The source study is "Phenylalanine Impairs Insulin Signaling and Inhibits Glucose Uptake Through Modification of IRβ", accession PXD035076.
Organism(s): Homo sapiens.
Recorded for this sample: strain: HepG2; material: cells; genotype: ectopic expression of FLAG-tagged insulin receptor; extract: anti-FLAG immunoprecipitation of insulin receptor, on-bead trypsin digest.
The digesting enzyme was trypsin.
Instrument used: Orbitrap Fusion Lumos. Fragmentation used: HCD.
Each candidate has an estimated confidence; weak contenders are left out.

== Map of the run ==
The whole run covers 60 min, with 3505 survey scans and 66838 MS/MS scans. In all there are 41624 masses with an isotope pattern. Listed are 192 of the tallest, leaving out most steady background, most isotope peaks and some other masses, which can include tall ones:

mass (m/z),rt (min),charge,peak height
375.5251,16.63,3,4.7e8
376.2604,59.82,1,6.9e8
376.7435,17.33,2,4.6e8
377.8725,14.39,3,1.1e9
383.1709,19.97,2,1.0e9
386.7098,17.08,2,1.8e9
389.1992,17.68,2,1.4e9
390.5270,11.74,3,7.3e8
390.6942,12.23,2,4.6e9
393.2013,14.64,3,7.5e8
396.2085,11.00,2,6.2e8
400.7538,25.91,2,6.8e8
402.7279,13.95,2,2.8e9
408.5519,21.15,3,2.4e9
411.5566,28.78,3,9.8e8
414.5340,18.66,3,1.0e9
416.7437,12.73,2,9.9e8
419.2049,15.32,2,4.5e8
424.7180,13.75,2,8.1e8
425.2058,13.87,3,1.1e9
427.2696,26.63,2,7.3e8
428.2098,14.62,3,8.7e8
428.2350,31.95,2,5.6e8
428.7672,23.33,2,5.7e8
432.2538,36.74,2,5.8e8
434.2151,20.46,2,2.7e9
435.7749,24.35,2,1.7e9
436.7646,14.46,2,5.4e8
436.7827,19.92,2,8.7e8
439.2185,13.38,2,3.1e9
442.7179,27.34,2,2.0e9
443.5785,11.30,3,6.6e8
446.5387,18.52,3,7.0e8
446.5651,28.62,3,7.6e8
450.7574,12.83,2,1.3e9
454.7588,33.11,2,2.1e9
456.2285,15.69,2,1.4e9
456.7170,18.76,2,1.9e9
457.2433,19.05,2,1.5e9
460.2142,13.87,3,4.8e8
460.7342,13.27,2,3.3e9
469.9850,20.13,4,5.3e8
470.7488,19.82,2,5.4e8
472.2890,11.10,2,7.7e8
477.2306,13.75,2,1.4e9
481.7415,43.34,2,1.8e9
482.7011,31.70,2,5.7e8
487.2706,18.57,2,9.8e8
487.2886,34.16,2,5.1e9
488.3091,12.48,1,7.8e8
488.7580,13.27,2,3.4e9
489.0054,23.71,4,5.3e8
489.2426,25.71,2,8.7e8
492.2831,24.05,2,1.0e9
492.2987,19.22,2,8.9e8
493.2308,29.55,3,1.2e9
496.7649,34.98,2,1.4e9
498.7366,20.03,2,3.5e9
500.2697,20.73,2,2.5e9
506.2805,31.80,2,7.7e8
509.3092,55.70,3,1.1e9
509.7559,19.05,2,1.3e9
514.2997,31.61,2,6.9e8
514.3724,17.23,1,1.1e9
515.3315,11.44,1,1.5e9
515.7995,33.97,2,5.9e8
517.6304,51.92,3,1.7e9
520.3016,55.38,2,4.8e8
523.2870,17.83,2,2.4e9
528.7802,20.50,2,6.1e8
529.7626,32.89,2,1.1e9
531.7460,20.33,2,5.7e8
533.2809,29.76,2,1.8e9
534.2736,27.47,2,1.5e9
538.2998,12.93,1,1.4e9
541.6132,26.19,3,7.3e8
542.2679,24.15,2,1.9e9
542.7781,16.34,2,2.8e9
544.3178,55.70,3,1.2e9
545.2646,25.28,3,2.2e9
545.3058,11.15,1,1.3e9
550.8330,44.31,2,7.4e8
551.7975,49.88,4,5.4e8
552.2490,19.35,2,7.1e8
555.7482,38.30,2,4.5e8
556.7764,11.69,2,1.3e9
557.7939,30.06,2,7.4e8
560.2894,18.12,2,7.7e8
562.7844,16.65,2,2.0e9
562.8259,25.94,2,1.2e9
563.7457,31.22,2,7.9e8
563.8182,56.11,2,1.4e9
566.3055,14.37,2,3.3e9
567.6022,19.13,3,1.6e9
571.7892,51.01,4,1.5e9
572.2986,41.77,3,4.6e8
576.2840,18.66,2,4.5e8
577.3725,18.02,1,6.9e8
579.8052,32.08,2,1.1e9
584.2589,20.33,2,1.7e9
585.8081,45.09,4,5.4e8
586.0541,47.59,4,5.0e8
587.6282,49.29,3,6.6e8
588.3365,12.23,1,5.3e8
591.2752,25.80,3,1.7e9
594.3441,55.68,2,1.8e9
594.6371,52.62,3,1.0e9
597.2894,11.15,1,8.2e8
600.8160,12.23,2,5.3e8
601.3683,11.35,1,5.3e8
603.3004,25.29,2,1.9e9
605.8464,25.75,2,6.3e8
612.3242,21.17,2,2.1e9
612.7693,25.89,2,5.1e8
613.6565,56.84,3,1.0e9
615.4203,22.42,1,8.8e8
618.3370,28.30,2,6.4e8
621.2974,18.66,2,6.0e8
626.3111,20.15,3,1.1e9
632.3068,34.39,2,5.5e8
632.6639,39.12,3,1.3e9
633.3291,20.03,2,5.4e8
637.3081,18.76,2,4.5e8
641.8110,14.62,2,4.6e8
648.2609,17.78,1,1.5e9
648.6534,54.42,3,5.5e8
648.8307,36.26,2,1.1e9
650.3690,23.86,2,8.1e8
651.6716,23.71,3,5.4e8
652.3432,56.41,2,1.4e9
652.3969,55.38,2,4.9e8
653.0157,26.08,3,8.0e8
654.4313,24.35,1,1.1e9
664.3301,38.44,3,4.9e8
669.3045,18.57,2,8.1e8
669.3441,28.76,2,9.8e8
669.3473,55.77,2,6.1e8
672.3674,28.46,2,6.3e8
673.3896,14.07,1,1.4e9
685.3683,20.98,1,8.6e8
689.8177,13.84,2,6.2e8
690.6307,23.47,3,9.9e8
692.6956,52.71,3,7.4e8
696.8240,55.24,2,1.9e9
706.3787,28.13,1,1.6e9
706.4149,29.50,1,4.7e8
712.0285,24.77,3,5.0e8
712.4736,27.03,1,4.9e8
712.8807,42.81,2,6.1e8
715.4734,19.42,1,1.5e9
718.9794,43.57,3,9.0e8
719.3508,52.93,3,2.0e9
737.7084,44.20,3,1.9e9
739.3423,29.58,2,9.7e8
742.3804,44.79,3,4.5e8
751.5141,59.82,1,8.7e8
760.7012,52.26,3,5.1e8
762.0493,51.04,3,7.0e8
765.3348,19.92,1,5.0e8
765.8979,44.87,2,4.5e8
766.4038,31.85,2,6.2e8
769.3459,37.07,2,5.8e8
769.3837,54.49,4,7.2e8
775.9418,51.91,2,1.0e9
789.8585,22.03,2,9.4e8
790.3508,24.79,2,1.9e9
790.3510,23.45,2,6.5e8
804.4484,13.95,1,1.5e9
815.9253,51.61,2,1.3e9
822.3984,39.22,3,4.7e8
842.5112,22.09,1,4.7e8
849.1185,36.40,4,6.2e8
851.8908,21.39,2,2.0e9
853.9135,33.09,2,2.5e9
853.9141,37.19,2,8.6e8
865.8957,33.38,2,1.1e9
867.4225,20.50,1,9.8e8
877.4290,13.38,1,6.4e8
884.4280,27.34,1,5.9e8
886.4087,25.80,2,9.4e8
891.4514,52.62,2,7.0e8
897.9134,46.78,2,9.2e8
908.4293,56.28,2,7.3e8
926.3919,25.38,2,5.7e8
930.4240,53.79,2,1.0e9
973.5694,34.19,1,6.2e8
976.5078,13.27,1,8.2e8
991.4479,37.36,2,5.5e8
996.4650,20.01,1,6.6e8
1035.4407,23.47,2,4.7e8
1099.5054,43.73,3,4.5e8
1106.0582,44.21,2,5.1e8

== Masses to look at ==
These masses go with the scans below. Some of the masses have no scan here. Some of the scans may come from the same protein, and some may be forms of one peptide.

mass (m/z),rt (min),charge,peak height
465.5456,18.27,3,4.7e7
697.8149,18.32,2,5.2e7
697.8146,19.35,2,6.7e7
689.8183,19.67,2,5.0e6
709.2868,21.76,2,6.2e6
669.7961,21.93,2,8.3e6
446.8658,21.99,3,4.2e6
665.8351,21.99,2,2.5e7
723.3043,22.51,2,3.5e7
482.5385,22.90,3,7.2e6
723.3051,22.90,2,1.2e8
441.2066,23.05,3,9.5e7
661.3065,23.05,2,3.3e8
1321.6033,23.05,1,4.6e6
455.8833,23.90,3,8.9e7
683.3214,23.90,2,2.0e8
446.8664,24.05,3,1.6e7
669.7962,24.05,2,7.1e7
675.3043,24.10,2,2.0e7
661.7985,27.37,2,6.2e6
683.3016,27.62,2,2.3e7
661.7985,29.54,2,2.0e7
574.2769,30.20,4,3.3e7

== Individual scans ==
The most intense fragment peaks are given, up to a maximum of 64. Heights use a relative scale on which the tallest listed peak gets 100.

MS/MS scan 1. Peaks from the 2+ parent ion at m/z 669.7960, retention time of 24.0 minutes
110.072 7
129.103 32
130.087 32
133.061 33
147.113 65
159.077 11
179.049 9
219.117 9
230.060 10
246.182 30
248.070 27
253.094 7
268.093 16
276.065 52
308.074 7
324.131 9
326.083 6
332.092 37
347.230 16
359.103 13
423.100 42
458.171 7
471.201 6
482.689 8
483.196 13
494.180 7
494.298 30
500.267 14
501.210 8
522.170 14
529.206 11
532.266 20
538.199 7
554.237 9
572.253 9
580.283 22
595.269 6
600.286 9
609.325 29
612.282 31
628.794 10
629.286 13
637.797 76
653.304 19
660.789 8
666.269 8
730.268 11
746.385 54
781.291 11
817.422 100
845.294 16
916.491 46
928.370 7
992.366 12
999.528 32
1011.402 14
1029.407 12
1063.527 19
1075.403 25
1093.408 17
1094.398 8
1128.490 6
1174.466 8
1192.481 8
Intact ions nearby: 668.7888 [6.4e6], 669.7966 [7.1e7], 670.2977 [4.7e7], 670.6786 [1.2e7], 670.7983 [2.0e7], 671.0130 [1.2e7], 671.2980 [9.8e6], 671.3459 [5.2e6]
Peaks accounted for: y7 (817.422); parent-CH4SO^2 (637.797); y1 (147.113); y6 (746.385); b2 (276.065); y8 (916.491); b3 (423.100); y1-NH3 (130.087); y9-CH4SO (999.528); y1-H2O (129.103); y10^2 (612.282); y2 (246.182); y4 (494.298); y5 (609.325); a2 (248.070); b9-H2O (1075.403); y10-CH4SO^2 (580.283); y9^2 (532.266); y9 (1063.527); b9 (1093.408); y3 (347.230); b7 (845.294); b4 (522.170); y9-CH4SO^2 (500.267); b3-CH4SO (359.103); b8 (992.366); b9-CH4SO (1029.407); b7-CH4SO (781.291); b5-CH4SO (529.206); b6 (730.268); int AHD (324.131); b6-CH4SO (666.269); parent-H2O^2 (660.789); b10-H2O (1174.466); b10 (1192.481); int HDFT (501.210); b9-H2O^2 (538.199); imm(H) (110.072); b4-CH4SO (458.171); int HD (253.094); int C(cam)M(ox) (308.074); b8-CH4SO (928.370); int AHDF (471.201)
Sequences that fit:
1. N(deam)C(cam)M(ox)VAHDFTVK (high, 99%)
Protein: Insulin receptor (INSR, P06213)

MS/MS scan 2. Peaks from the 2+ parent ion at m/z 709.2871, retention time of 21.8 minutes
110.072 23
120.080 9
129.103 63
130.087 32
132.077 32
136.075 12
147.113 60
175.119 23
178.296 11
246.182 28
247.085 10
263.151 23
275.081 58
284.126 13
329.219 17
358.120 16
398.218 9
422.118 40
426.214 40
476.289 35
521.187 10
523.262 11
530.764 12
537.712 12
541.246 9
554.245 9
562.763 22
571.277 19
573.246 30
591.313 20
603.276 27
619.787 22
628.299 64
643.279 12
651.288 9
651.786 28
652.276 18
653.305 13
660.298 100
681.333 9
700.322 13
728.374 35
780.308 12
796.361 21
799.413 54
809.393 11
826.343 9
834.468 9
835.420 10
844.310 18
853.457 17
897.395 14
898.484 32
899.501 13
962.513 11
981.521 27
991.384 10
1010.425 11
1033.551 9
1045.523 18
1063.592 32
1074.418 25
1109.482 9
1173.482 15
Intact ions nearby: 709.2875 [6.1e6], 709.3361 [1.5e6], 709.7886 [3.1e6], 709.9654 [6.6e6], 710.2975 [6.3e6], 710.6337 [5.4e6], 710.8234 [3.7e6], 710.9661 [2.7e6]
Peaks accounted for: parent-H3PO4^2 (660.298); y1-H2O (129.103); y1 (147.113); b2 (275.081); y7-H3PO4 (799.413); b3 (422.118); y6-H3PO4 (728.374); y4-H3PO4 (476.289); y8-H3PO4 (898.484); y1-NH3 (130.087); y2 (246.182); y10-H3PO4^2 (603.276); b9-H3PO4 (1074.418); imm(H) (110.072); y5-H3PO4 (591.313); y9-H3PO4 (1045.523); b7 (844.310); y3-H3PO4 (329.219); b3-CH4SO (358.120); b10-H3PO4 (1173.482); y7 (897.395); b7-CH4SO (780.308); b9-H3PO4^2 (537.712); y9-H3PO4^2 (523.262); a2 (247.085); b4 (521.187); b8 (991.384); imm(F) (120.080); y6 (826.343)
Sequences that fit:
1. NC(cam)M(ox)VAHDFT(ph)VK (high, 99%)
Protein: Insulin receptor (INSR, P06213)

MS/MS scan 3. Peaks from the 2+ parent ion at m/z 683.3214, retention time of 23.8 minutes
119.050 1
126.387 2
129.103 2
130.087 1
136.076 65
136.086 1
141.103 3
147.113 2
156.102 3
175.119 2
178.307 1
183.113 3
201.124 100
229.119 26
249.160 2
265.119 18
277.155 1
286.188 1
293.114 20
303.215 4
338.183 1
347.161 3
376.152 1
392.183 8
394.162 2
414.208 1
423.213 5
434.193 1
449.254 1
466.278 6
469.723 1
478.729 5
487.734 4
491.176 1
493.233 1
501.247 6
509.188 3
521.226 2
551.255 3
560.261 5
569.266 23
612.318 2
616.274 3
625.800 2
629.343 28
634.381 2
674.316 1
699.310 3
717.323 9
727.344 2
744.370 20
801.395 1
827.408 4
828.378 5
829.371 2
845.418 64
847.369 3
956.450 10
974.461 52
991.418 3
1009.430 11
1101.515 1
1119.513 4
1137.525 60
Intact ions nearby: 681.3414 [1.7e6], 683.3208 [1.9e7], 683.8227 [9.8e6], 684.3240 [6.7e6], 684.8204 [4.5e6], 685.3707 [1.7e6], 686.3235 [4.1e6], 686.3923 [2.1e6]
Peaks accounted for: a2 (201.124); imm(Y) (136.076); y6 (845.418); y8 (1137.525); y7 (974.461); y4 (629.343); b2 (229.119); y8^2 (569.266); y5 (744.370); int YE (293.114); int YE-CO (265.119); y7-H2O (956.450); b3 (392.183); y3 (466.278); y8-H2O^2 (560.261); y6^2 (423.213); y7-H2O^2 (478.729); y8-H2O (1119.513); y7^2 (487.734); y2 (303.215); y6-H2O (827.408); int YETD (509.188); int YET (394.162); b4 (521.226); int IY-CO (249.160); y1 (147.113); y1-H2O (129.103); y4-NH3 (612.318); y5-NH3 (727.344); y3-NH3 (449.254); int YET-H2O (376.152); y6-H2O^2 (414.208); y2-NH3 (286.188); parent-H2O^2 (674.316); y1-NH3 (130.087); a4 (493.233); int IY (277.155)
Sequences that fit:
1. DIYETDYYRK (high, 99%)
Protein: Insulin receptor (INSR, P06213) (or a close relative)

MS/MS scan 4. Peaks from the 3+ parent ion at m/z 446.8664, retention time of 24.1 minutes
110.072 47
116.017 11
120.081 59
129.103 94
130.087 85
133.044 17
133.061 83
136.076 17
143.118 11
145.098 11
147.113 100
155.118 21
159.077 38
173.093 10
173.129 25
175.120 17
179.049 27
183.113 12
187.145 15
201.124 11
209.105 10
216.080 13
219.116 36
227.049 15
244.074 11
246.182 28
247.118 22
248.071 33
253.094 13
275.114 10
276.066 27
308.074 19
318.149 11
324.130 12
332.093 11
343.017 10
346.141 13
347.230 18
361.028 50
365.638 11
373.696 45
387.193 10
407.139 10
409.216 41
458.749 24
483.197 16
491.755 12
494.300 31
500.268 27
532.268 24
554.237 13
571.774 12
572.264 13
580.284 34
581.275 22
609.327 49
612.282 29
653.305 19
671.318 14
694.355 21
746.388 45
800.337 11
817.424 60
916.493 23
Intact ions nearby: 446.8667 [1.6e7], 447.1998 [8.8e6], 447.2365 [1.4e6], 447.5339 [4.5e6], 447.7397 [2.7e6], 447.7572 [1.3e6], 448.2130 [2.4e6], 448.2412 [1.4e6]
Same neutral mass as scan 1, at another charge and at about the same time. Recurring here: scan 1's y3, y4, y5, y6, y7, y8, y9^2 and y10^2.
Peaks accounted for: y1 (147.113); y1-H2O (129.103); y1-NH3 (130.087); y7 (817.424); imm(F) (120.081); y5 (609.327); imm(H) (110.072); y6^2 (373.696); y6 (746.388); y7^2 (409.216); y10-CH4SO^2 (580.284); a2 (248.071); y4 (494.300); y10^2 (612.282); y2 (246.182); b2 (276.066); y9-CH4SO^2 (500.268); int TV-CO (173.129); y8^2 (458.749); y9^2 (532.268); y8 (916.493); int C(cam)M(ox) (308.074); y3 (347.230); imm(C(cam)) (133.044); int HD (253.094); int AHD (324.130); int TV-H2O (183.113); int M(ox)VA (318.149); b6^2 (365.638); int TV (201.124); int AH (209.105)
Sequences that fit:
1. N(deam)C(cam)M(ox)VAHDFTVK (high, 99%)
Protein: Insulin receptor (INSR, P06213)

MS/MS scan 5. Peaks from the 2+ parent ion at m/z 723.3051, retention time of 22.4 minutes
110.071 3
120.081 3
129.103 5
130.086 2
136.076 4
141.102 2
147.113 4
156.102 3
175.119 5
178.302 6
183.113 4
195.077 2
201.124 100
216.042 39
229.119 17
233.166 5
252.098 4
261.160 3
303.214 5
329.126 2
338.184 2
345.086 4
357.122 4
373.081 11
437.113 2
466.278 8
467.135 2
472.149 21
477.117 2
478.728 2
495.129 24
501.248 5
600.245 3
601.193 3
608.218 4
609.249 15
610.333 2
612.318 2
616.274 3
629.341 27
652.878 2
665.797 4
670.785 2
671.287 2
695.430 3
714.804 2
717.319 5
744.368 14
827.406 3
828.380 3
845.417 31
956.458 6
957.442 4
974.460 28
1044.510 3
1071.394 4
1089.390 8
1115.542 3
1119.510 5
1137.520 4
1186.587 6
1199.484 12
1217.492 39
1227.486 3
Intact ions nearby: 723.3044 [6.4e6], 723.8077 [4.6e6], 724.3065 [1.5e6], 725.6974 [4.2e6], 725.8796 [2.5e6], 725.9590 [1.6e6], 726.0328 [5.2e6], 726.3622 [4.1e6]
Against scan 3, the neutral mass is about 79.97 Da heavier. Shared peaks include scan 3's b2, y1, y2, y3, y4, y5, y6 and y7. Shifted by that mass, divided by the ion's charge: that scan's b3 to 472.149, b4 to 601.193, y8 to 1217.492, y8^2 to 609.249.
Peaks accounted for: a2 (201.124); imm(Y(ph)) (216.042); y8 (1217.492); y6 (845.417); y7 (974.460); y4 (629.341); b3 (472.149); b2 (229.119); y8^2 (609.249); y5 (744.368); y8-H2O (1199.484); int Y(ph)E (373.081); y3 (466.278); y2 (303.214); y1-H2O (129.103); y9^2 (665.797); imm(Y) (136.076); int Y(ph)E-CO (345.086); y1 (147.113); int IY(ph) (357.122); b4 (601.193); y8-H2O^2 (600.245); y6-H2O (827.406); y1-NH3 (130.086); y7-H2O^2 (478.728); int IY(ph)-CO (329.126); y4-NH3 (612.318)
Sequences that fit:
1. DIY(ph)ETDYYRK (high, 99%)
Protein: Insulin receptor (INSR, P06213) (or a close relative)

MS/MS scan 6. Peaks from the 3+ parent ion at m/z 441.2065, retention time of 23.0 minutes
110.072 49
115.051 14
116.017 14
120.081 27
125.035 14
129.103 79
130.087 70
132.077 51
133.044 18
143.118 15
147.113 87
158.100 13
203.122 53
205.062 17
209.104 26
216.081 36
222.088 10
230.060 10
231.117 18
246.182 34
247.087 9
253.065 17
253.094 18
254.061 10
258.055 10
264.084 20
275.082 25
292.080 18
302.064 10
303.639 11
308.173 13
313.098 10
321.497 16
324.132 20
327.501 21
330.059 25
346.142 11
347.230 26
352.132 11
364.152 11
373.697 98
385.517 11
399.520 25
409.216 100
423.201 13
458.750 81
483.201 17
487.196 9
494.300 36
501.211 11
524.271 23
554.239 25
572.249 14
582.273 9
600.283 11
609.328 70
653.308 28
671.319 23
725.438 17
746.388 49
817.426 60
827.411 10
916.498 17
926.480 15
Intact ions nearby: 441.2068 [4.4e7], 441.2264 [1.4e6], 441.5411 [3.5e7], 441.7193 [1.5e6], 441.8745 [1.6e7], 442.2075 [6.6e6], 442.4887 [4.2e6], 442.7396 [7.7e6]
Relative to scan 4, this peptide measures about 16.98 Da lighter. Recurring here: scan 4's y4, y5, y6, y6^2, y7, y7^2, y8 and y8^2.
Peaks accounted for: y7^2 (409.216); y6^2 (373.697); y1 (147.113); y8^2 (458.750); y1-H2O (129.103); y1-NH3 (130.087); y5 (609.328); y7 (817.426); int MV-CO (203.122); imm(H) (110.072); y6 (746.388); y4 (494.300); y2 (246.182); imm(F) (120.081); int AH (209.104); y3 (347.230); b2 (275.082); y9^2 (524.271); int AHD (324.132); int C(cam)M-CO (264.084); int C(cam)M (292.080); int HD (253.094); int MV (231.117); imm(C(cam)) (133.044); y8 (916.498); int VAH (308.173); int VAHD (423.201); int DFT-H2O (346.142); int DFT (364.152); int HDFT (501.211); b2-NH3 (258.055); a2 (247.087)
Sequences that fit:
1. NC(cam)MVAHDFTVK (high, 99%)
Protein: Insulin receptor (INSR, P06213)

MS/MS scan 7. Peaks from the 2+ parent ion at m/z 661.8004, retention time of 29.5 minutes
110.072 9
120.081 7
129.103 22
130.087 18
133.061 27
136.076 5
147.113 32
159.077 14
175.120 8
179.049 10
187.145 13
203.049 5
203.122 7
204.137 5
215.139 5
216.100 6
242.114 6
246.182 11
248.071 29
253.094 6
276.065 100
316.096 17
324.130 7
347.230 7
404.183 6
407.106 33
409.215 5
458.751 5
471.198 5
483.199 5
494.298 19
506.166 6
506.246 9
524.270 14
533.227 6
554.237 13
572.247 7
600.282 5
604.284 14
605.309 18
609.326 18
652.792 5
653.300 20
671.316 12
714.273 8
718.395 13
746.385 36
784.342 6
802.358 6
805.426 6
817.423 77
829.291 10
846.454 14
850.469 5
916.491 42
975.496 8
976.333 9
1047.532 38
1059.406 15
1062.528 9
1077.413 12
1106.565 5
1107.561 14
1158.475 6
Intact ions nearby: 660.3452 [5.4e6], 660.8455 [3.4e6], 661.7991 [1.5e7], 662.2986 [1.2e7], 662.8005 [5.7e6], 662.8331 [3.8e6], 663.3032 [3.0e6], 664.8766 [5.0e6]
Relative to scan 6, the neutral mass is about 0.99 Da heavier. Recurring here: that scan's y4, y5, y6, y7, y7^2, y8, y8^2 and y9^2. Shifted by that mass: scan 6's b2 to 276.065.
Peaks accounted for: b2 (276.065); y7 (817.423); y8 (916.491); y9 (1047.532); y6 (746.385); b3 (407.106); y1 (147.113); a2 (248.071); y1-H2O (129.103); y4 (494.298); y5 (609.326); y1-NH3 (130.087); b9-H2O (1059.406); y9^2 (524.270); y10^2 (604.284); b9 (1077.413); y2 (246.182); b7 (829.291); imm(H) (110.072); b6 (714.273); int AHD (324.130); y3 (347.230); imm(F) (120.081); int HD (253.094); b10-H2O (1158.475); int AHDF (471.198); y7^2 (409.215); parent-H2O^2 (652.792); y8^2 (458.751)
Sequences that fit:
1. N(deam)C(cam)MVAHDFTVK (high, 99%)
Protein: Insulin receptor (INSR, P06213)

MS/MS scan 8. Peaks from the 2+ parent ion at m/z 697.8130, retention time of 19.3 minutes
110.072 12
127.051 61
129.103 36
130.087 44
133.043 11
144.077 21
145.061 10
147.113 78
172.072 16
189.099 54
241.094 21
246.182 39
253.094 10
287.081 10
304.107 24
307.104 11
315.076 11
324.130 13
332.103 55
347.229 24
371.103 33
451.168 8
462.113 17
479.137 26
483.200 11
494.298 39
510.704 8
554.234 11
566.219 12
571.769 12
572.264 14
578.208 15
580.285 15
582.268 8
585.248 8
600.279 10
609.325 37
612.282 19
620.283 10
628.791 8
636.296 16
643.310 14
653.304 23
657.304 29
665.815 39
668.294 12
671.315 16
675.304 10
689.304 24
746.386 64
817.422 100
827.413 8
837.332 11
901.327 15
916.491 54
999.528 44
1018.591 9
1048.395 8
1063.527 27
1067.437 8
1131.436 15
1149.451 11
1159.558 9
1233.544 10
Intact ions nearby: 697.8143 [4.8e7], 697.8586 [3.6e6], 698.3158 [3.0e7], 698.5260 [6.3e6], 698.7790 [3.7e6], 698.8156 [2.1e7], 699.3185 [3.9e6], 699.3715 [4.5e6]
Relative to scan 1, this peptide measures about 56.03 Da heavier. Recurring here: that scan's y3, y4, y5, y6, y7, y8, y9 and y10^2. Shifted by that mass: that scan's b2 to 332.103, b3 to 479.137, b4 to 578.208, b7 to 901.327, b8 to 1048.395.
Peaks accounted for: y7 (817.422); y1 (147.113); y6 (746.386); b2 (332.103); y8 (916.491); y1-NH3 (130.087); y9-CH4SO (999.528); y4 (494.298); y2 (246.182); parent-CH4SO^2 (665.815); y5 (609.325); y1-H2O (129.103); y9 (1063.527); b3 (479.137); a2 (304.107); y3 (347.229); parent-NH3^2 (689.304); a1 (144.077); y10^2 (612.282); b3-NH3 (462.113); b1 (172.072); b7 (901.327); y10-CH4SO^2 (580.285); b4 (578.208); b9-H2O (1131.436); int AHD (324.130); imm(H) (110.072); b9-H2O^2 (566.219); imm(C(cam)) (133.043); b9 (1149.451); b7-CH4SO (837.332); b2-NH3 (315.076); int HD (253.094); y10-CH4SO (1159.558); b5-CH4SO (585.248); b8 (1048.395); b7^2 (451.168)
Sequences that fit:
1. (cam)-NC(cam)M(ox)VAHDFTVK (fairly high, 85%)
2. another sequence or form (very low, 15%)
Protein: Insulin receptor (INSR, P06213)

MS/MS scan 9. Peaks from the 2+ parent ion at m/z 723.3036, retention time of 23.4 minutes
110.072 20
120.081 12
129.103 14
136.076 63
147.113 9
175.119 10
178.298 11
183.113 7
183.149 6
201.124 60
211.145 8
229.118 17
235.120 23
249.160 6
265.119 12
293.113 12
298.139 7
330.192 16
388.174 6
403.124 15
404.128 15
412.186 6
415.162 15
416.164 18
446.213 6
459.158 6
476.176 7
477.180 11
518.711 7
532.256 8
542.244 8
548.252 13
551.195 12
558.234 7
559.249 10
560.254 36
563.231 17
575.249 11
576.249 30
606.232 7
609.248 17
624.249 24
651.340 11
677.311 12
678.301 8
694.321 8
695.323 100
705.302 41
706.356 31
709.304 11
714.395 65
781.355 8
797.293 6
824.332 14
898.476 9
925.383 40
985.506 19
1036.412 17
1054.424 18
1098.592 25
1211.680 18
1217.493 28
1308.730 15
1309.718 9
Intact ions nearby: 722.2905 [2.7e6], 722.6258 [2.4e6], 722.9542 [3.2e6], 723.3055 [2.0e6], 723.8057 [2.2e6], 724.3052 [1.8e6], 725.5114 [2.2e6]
The same precursor as scan 5. A modification may sit on another residue here, which would move the fragments between the two sites. Recurring here: that scan's b2, y1, y8 and y8^2.
Peaks accounted for: imm(Y) (136.076); a2 (201.124); y6 (925.383); y8 (1217.493); y7 (1054.424); y8^2 (609.248); b2 (229.118); y7-H2O (1036.412); y1-H2O (129.103); y5 (824.332); y4 (709.304); y1 (147.113); y7-H2O^2 (518.711)
Sequences that fit:
1. DIYETDY(ph)YRK (low, 60%)
2. DIYETDYY(ph)RK (very low, 35%)
These differ only in where the modification sits.
Protein: Insulin receptor (INSR, P06213) (or a close relative)

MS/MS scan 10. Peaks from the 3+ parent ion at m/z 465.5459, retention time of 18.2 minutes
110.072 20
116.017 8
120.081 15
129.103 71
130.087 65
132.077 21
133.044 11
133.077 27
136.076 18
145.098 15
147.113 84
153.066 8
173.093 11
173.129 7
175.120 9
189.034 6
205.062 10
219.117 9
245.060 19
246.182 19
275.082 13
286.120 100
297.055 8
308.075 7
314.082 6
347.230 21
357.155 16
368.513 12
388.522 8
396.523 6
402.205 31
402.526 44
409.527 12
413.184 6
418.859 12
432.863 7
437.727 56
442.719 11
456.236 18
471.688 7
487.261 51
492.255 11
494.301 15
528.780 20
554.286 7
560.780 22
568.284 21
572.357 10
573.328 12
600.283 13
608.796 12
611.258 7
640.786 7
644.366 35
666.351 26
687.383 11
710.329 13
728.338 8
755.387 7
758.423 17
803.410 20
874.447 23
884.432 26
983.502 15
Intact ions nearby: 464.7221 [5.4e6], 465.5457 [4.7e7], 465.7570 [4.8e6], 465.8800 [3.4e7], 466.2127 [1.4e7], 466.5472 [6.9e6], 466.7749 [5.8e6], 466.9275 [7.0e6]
Same neutral mass as scan 8, in a different charge state. A modification may sit on another residue here, which would move the fragments between the two sites. The peaks in common include scan 8's y1, y2, y3 and y4.
Peaks accounted for: y1 (147.113); y1-H2O (129.103); y1-NH3 (130.087); y7^2 (437.727); y8^2 (487.261); y6^2 (402.205); y5 (666.351); y7 (874.447); y9^2 (560.780); y3 (347.230); y6 (803.410); imm(H) (110.072); y9-CH4SO^2 (528.780); y2 (246.182); imm(F) (120.081); y4 (494.301); b2 (275.082); imm(C(cam)) (133.044)
Sequences that fit:
1. NC(cam)M(ox)VAHD(cam)FTVK (fairly high, 85%)
2. another sequence or form (very low, 15%)
Protein: Insulin receptor (INSR, P06213)

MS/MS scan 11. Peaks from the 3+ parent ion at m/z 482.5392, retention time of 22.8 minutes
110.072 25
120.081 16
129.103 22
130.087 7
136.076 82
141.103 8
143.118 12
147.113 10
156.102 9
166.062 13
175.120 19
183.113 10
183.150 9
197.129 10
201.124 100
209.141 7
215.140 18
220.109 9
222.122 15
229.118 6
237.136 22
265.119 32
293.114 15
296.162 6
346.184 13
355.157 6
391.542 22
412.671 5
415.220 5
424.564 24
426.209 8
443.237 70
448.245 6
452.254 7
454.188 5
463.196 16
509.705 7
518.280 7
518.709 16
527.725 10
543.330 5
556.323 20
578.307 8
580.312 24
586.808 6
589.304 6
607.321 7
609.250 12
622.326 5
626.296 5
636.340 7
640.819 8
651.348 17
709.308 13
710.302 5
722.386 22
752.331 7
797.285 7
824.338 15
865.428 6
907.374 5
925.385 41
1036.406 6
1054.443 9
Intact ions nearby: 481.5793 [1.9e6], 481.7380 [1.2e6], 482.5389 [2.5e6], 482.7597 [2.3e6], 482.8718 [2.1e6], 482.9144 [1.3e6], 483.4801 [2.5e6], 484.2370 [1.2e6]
The same neutral mass as scan 5, at another charge and at about the same time. A modification may sit on another residue here, which would move the fragments between the two sites. Recurring here: that scan's b2, y1 and y8^2.
Peaks accounted for: a2 (201.124); imm(Y) (136.076); y6 (925.385); y1-H2O (129.103); y7-H2O^2 (518.709); y6^2 (463.196); y5 (824.338); y4 (709.308); y8^2 (609.250); y7^2 (527.725); y1 (147.113); y1-NH3 (130.087); b2 (229.118); y4^2 (355.157); y7-H2O (1036.406); y6-H2O^2 (454.188); y5^2 (412.671); y6-H2O (907.374)
Sequences that fit:
1. DIYETDYY(ph)RK (low, 50%)
2. DIYETDY(ph)YRK (low, 50%)
These differ only in where the modification sits.
Protein: Insulin receptor (INSR, P06213) (or a close relative)

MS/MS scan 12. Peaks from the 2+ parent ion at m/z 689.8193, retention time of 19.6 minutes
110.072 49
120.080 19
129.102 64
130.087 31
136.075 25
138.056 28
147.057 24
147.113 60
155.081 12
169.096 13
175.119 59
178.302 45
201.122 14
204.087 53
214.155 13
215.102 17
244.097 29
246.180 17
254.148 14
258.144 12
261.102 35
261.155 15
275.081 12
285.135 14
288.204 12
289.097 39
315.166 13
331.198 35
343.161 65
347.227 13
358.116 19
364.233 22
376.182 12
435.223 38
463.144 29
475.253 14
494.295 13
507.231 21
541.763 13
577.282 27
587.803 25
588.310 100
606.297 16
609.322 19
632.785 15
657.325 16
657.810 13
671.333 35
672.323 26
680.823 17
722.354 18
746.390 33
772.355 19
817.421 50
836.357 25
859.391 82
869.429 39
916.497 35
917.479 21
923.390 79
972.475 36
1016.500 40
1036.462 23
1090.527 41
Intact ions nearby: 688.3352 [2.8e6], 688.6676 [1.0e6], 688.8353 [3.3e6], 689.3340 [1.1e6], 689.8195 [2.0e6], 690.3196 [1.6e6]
Relative to scan 6, the neutral mass is about 57.03 Da heavier. The peaks in common include that scan's y1, y2, y3, y4, y5, y6, y7 and y8.
Peaks accounted for: y1-H2O (129.102); y1 (147.113); y7 (817.421); imm(H) (110.072); y8 (916.497); y6 (746.390); y1-NH3 (130.087); b3 (463.144); imm(F) (120.080); y5 (609.322); parent-H2O^2 (680.823); y2 (246.180); y10^2 (632.785); y3 (347.227); y4 (494.295); b2 (275.081)
Sequences that fit:
1. NC(cam)M(cam)VAHDFTVK (fairly high, 85%)
2. another sequence or form (very low, 15%)
Protein: Insulin receptor (INSR, P06213)

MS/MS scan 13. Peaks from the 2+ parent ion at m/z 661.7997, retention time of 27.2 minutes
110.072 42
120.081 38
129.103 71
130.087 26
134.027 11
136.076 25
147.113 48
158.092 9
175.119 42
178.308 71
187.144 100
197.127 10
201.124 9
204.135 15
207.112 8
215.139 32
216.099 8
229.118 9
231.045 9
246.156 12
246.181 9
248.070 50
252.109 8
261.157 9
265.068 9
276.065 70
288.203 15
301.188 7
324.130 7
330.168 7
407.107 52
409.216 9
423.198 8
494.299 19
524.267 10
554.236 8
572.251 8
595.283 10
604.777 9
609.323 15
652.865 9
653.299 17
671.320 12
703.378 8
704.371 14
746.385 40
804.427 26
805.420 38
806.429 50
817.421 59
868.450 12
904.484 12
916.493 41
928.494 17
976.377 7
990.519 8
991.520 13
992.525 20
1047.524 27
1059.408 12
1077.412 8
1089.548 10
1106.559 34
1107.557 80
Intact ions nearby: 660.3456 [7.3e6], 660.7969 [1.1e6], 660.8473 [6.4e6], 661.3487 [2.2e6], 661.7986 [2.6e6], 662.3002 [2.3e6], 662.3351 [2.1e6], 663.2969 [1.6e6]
Same precursor as scan 7, but 2 min earlier. Recurring here: scan 7's y4, y5, y6, y7, y7^2, y8, y9 and y9^2.
Peaks accounted for: y1-H2O (129.103); b2 (276.065); y7 (817.421); b3 (407.107); a2 (248.070); y1 (147.113); imm(H) (110.072); y8 (916.493); y6 (746.385); imm(F) (120.081); y9 (1047.524); y1-NH3 (130.087); y4 (494.299); y5 (609.323); b9-H2O (1059.408); y9^2 (524.267); y10-H2O^2 (595.283); y2 (246.181); y7^2 (409.216); b9 (1077.412); int VAHD (423.198); b8 (976.377); int AHD (324.130)
Sequences that fit:
1. N(deam)C(cam)MVAHDFTVK (high, 99%)
Protein: Insulin receptor (INSR, P06213)

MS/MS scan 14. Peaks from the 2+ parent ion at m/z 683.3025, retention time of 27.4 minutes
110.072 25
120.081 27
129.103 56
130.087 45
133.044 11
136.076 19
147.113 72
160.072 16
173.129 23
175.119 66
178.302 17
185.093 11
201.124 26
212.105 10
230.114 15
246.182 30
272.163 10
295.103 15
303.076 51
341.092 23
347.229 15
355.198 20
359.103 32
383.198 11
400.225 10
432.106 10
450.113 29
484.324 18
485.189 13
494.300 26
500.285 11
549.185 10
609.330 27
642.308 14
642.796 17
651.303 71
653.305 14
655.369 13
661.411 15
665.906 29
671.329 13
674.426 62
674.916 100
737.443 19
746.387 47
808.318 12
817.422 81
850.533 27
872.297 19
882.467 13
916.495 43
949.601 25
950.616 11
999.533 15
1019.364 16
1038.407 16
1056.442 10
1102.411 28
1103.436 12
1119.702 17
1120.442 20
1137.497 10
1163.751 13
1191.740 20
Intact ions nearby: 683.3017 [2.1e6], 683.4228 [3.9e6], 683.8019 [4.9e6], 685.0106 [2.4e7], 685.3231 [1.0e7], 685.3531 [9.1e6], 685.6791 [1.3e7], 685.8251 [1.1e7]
Relative to scan 8, this peptide measures about 29.02 Da lighter. Recurring here: scan 8's y1, y2, y3, y4, y5, y6, y7 and y8. Shifted by that mass: that scan's b2 to 303.076, b3 to 450.113, b4 to 549.185, b7 to 872.297, b8 to 1019.364.
Peaks accounted for: y7 (817.422); y1 (147.113); parent-CH4SO^2 (651.303); y1-H2O (129.103); b2 (303.076); y6 (746.387); y1-NH3 (130.087); y8 (916.495); y2 (246.182); b3 (450.113); b9-H2O (1102.411); y5 (609.330); imm(F) (120.081); y4 (494.300); imm(H) (110.072); b7 (872.297); b8 (1019.364); y9-CH4SO (999.533); y3 (347.229); imm(C(cam)) (133.044); b4 (549.185); b3-H2O (432.106)
Sequences that fit:
1. (fo)-NC(cam)M(ox)VAHDFTVK (fairly high, 90%)
Protein: Insulin receptor (INSR, P06213)

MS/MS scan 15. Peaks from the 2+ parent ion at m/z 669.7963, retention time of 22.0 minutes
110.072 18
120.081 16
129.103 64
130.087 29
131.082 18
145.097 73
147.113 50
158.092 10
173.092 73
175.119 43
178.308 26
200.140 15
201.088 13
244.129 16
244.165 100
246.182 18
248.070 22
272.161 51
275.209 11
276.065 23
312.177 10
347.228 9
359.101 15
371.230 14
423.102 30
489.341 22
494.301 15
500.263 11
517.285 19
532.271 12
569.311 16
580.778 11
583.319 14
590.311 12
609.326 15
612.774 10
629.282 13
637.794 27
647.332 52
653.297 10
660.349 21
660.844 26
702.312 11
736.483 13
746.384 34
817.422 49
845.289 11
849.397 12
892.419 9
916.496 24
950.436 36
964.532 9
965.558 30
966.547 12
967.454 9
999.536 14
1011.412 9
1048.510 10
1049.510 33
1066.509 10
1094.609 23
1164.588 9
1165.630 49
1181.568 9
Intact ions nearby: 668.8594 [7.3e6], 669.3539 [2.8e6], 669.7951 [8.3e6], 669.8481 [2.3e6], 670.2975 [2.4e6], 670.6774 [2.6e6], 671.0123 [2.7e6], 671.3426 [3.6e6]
Same precursor as scan 1, but 2 min earlier. Shared peaks include scan 1's y2, y3, y4, y5, y6, y7, y8 and y9^2.
Peaks accounted for: y1-H2O (129.103); y1 (147.113); y7 (817.422); y6 (746.384); b3 (423.102); y1-NH3 (130.087); parent-CH4SO^2 (637.794); y8 (916.496); b2 (276.065); a2 (248.070); imm(H) (110.072); y2 (246.182); imm(F) (120.081); y4 (494.301); y5 (609.326); b3-CH4SO (359.101); y9^2 (532.271); b7 (845.289); y3 (347.228)
Sequences that fit:
1. N(deam)C(cam)M(ox)VAHDFTVK (high, 99%)
Protein: Insulin receptor (INSR, P06213)

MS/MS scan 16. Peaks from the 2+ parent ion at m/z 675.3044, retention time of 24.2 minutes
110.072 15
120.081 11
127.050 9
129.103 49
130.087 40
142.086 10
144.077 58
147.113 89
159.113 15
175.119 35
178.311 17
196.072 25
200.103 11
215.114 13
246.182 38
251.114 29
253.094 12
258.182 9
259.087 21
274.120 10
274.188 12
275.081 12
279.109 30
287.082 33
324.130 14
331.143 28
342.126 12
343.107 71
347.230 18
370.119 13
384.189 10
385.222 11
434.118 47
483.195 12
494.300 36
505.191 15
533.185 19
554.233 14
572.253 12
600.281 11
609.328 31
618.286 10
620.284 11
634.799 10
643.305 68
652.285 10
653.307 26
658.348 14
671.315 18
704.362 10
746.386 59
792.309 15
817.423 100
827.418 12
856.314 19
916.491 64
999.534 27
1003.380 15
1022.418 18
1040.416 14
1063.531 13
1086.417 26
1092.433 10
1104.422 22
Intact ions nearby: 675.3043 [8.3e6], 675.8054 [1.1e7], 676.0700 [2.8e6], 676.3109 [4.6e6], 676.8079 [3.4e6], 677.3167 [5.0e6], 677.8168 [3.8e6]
Peaks accounted for: y7 (817.423); y1 (147.113); y8 (916.491); y6 (746.386); y1-H2O (129.103); b3 (434.118); y1-NH3 (130.087); y2 (246.182); y4 (494.300); y5 (609.328); b9-H2O (1086.417); b9 (1104.422); b7 (856.314); b4 (533.185); y3 (347.230); imm(H) (110.072); b8 (1003.380); a4 (505.191); int AHD (324.130); a2 (275.081); int HD (253.094); imm(F) (120.081)
Sequences that fit:
1. (fo)-NC(cam)MVAHDFTVK (low, 40%)
2. another sequence or form (low, 60%)
Protein: Insulin receptor (INSR, P06213), if the peptide is right

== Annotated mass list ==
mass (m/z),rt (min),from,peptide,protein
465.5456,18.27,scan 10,NC(cam)M(ox)VAHD(cam)FTVK,INSR
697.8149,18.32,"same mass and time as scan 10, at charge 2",NC(cam)M(ox)VAHD(cam)FTVK,INSR
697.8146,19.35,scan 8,(cam)-NC(cam)M(ox)VAHDFTVK,INSR
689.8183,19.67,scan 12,NC(cam)M(cam)VAHDFTVK,INSR
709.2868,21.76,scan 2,NC(cam)M(ox)VAHDFT(ph)VK,INSR
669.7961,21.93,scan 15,N(deam)C(cam)M(ox)VAHDFTVK,INSR
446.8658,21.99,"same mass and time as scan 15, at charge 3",N(deam)C(cam)M(ox)VAHDFTVK,INSR
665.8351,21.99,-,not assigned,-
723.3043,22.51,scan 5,DIY(ph)ETDYYRK,INSR (or a close relative)
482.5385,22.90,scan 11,DIYETDYY(ph)RK (site uncertain),INSR (or a close relative)
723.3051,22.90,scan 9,DIYETDY(ph)YRK (site uncertain),INSR (or a close relative)
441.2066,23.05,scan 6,NC(cam)MVAHDFTVK,INSR
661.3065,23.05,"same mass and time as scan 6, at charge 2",NC(cam)MVAHDFTVK,INSR
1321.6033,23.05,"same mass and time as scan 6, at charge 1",NC(cam)MVAHDFTVK,INSR
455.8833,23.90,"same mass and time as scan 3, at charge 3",DIYETDYYRK,INSR (or a close relative)
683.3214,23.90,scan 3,DIYETDYYRK,INSR (or a close relative)
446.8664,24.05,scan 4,N(deam)C(cam)M(ox)VAHDFTVK,INSR
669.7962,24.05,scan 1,N(deam)C(cam)M(ox)VAHDFTVK,INSR
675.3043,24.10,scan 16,(fo)-NC(cam)MVAHDFTVK (only a guess),"INSR, if the peptide is right"
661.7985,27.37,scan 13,N(deam)C(cam)MVAHDFTVK,INSR
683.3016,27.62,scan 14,(fo)-NC(cam)M(ox)VAHDFTVK,INSR
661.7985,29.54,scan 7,N(deam)C(cam)MVAHDFTVK,INSR
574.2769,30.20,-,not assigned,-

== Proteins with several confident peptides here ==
- Scans 1, 2, 3, 4, 5, 6, 7, 8, 9, 10, 11, 12, 13, 14 and 15: 2 peptides of Insulin receptor (INSR, P06213). These scans cover residues 1164-1174 and 1183-1192 of its 1382 residues. 1 of the peptides could also come from a close relative. Scan 16 may belong here too.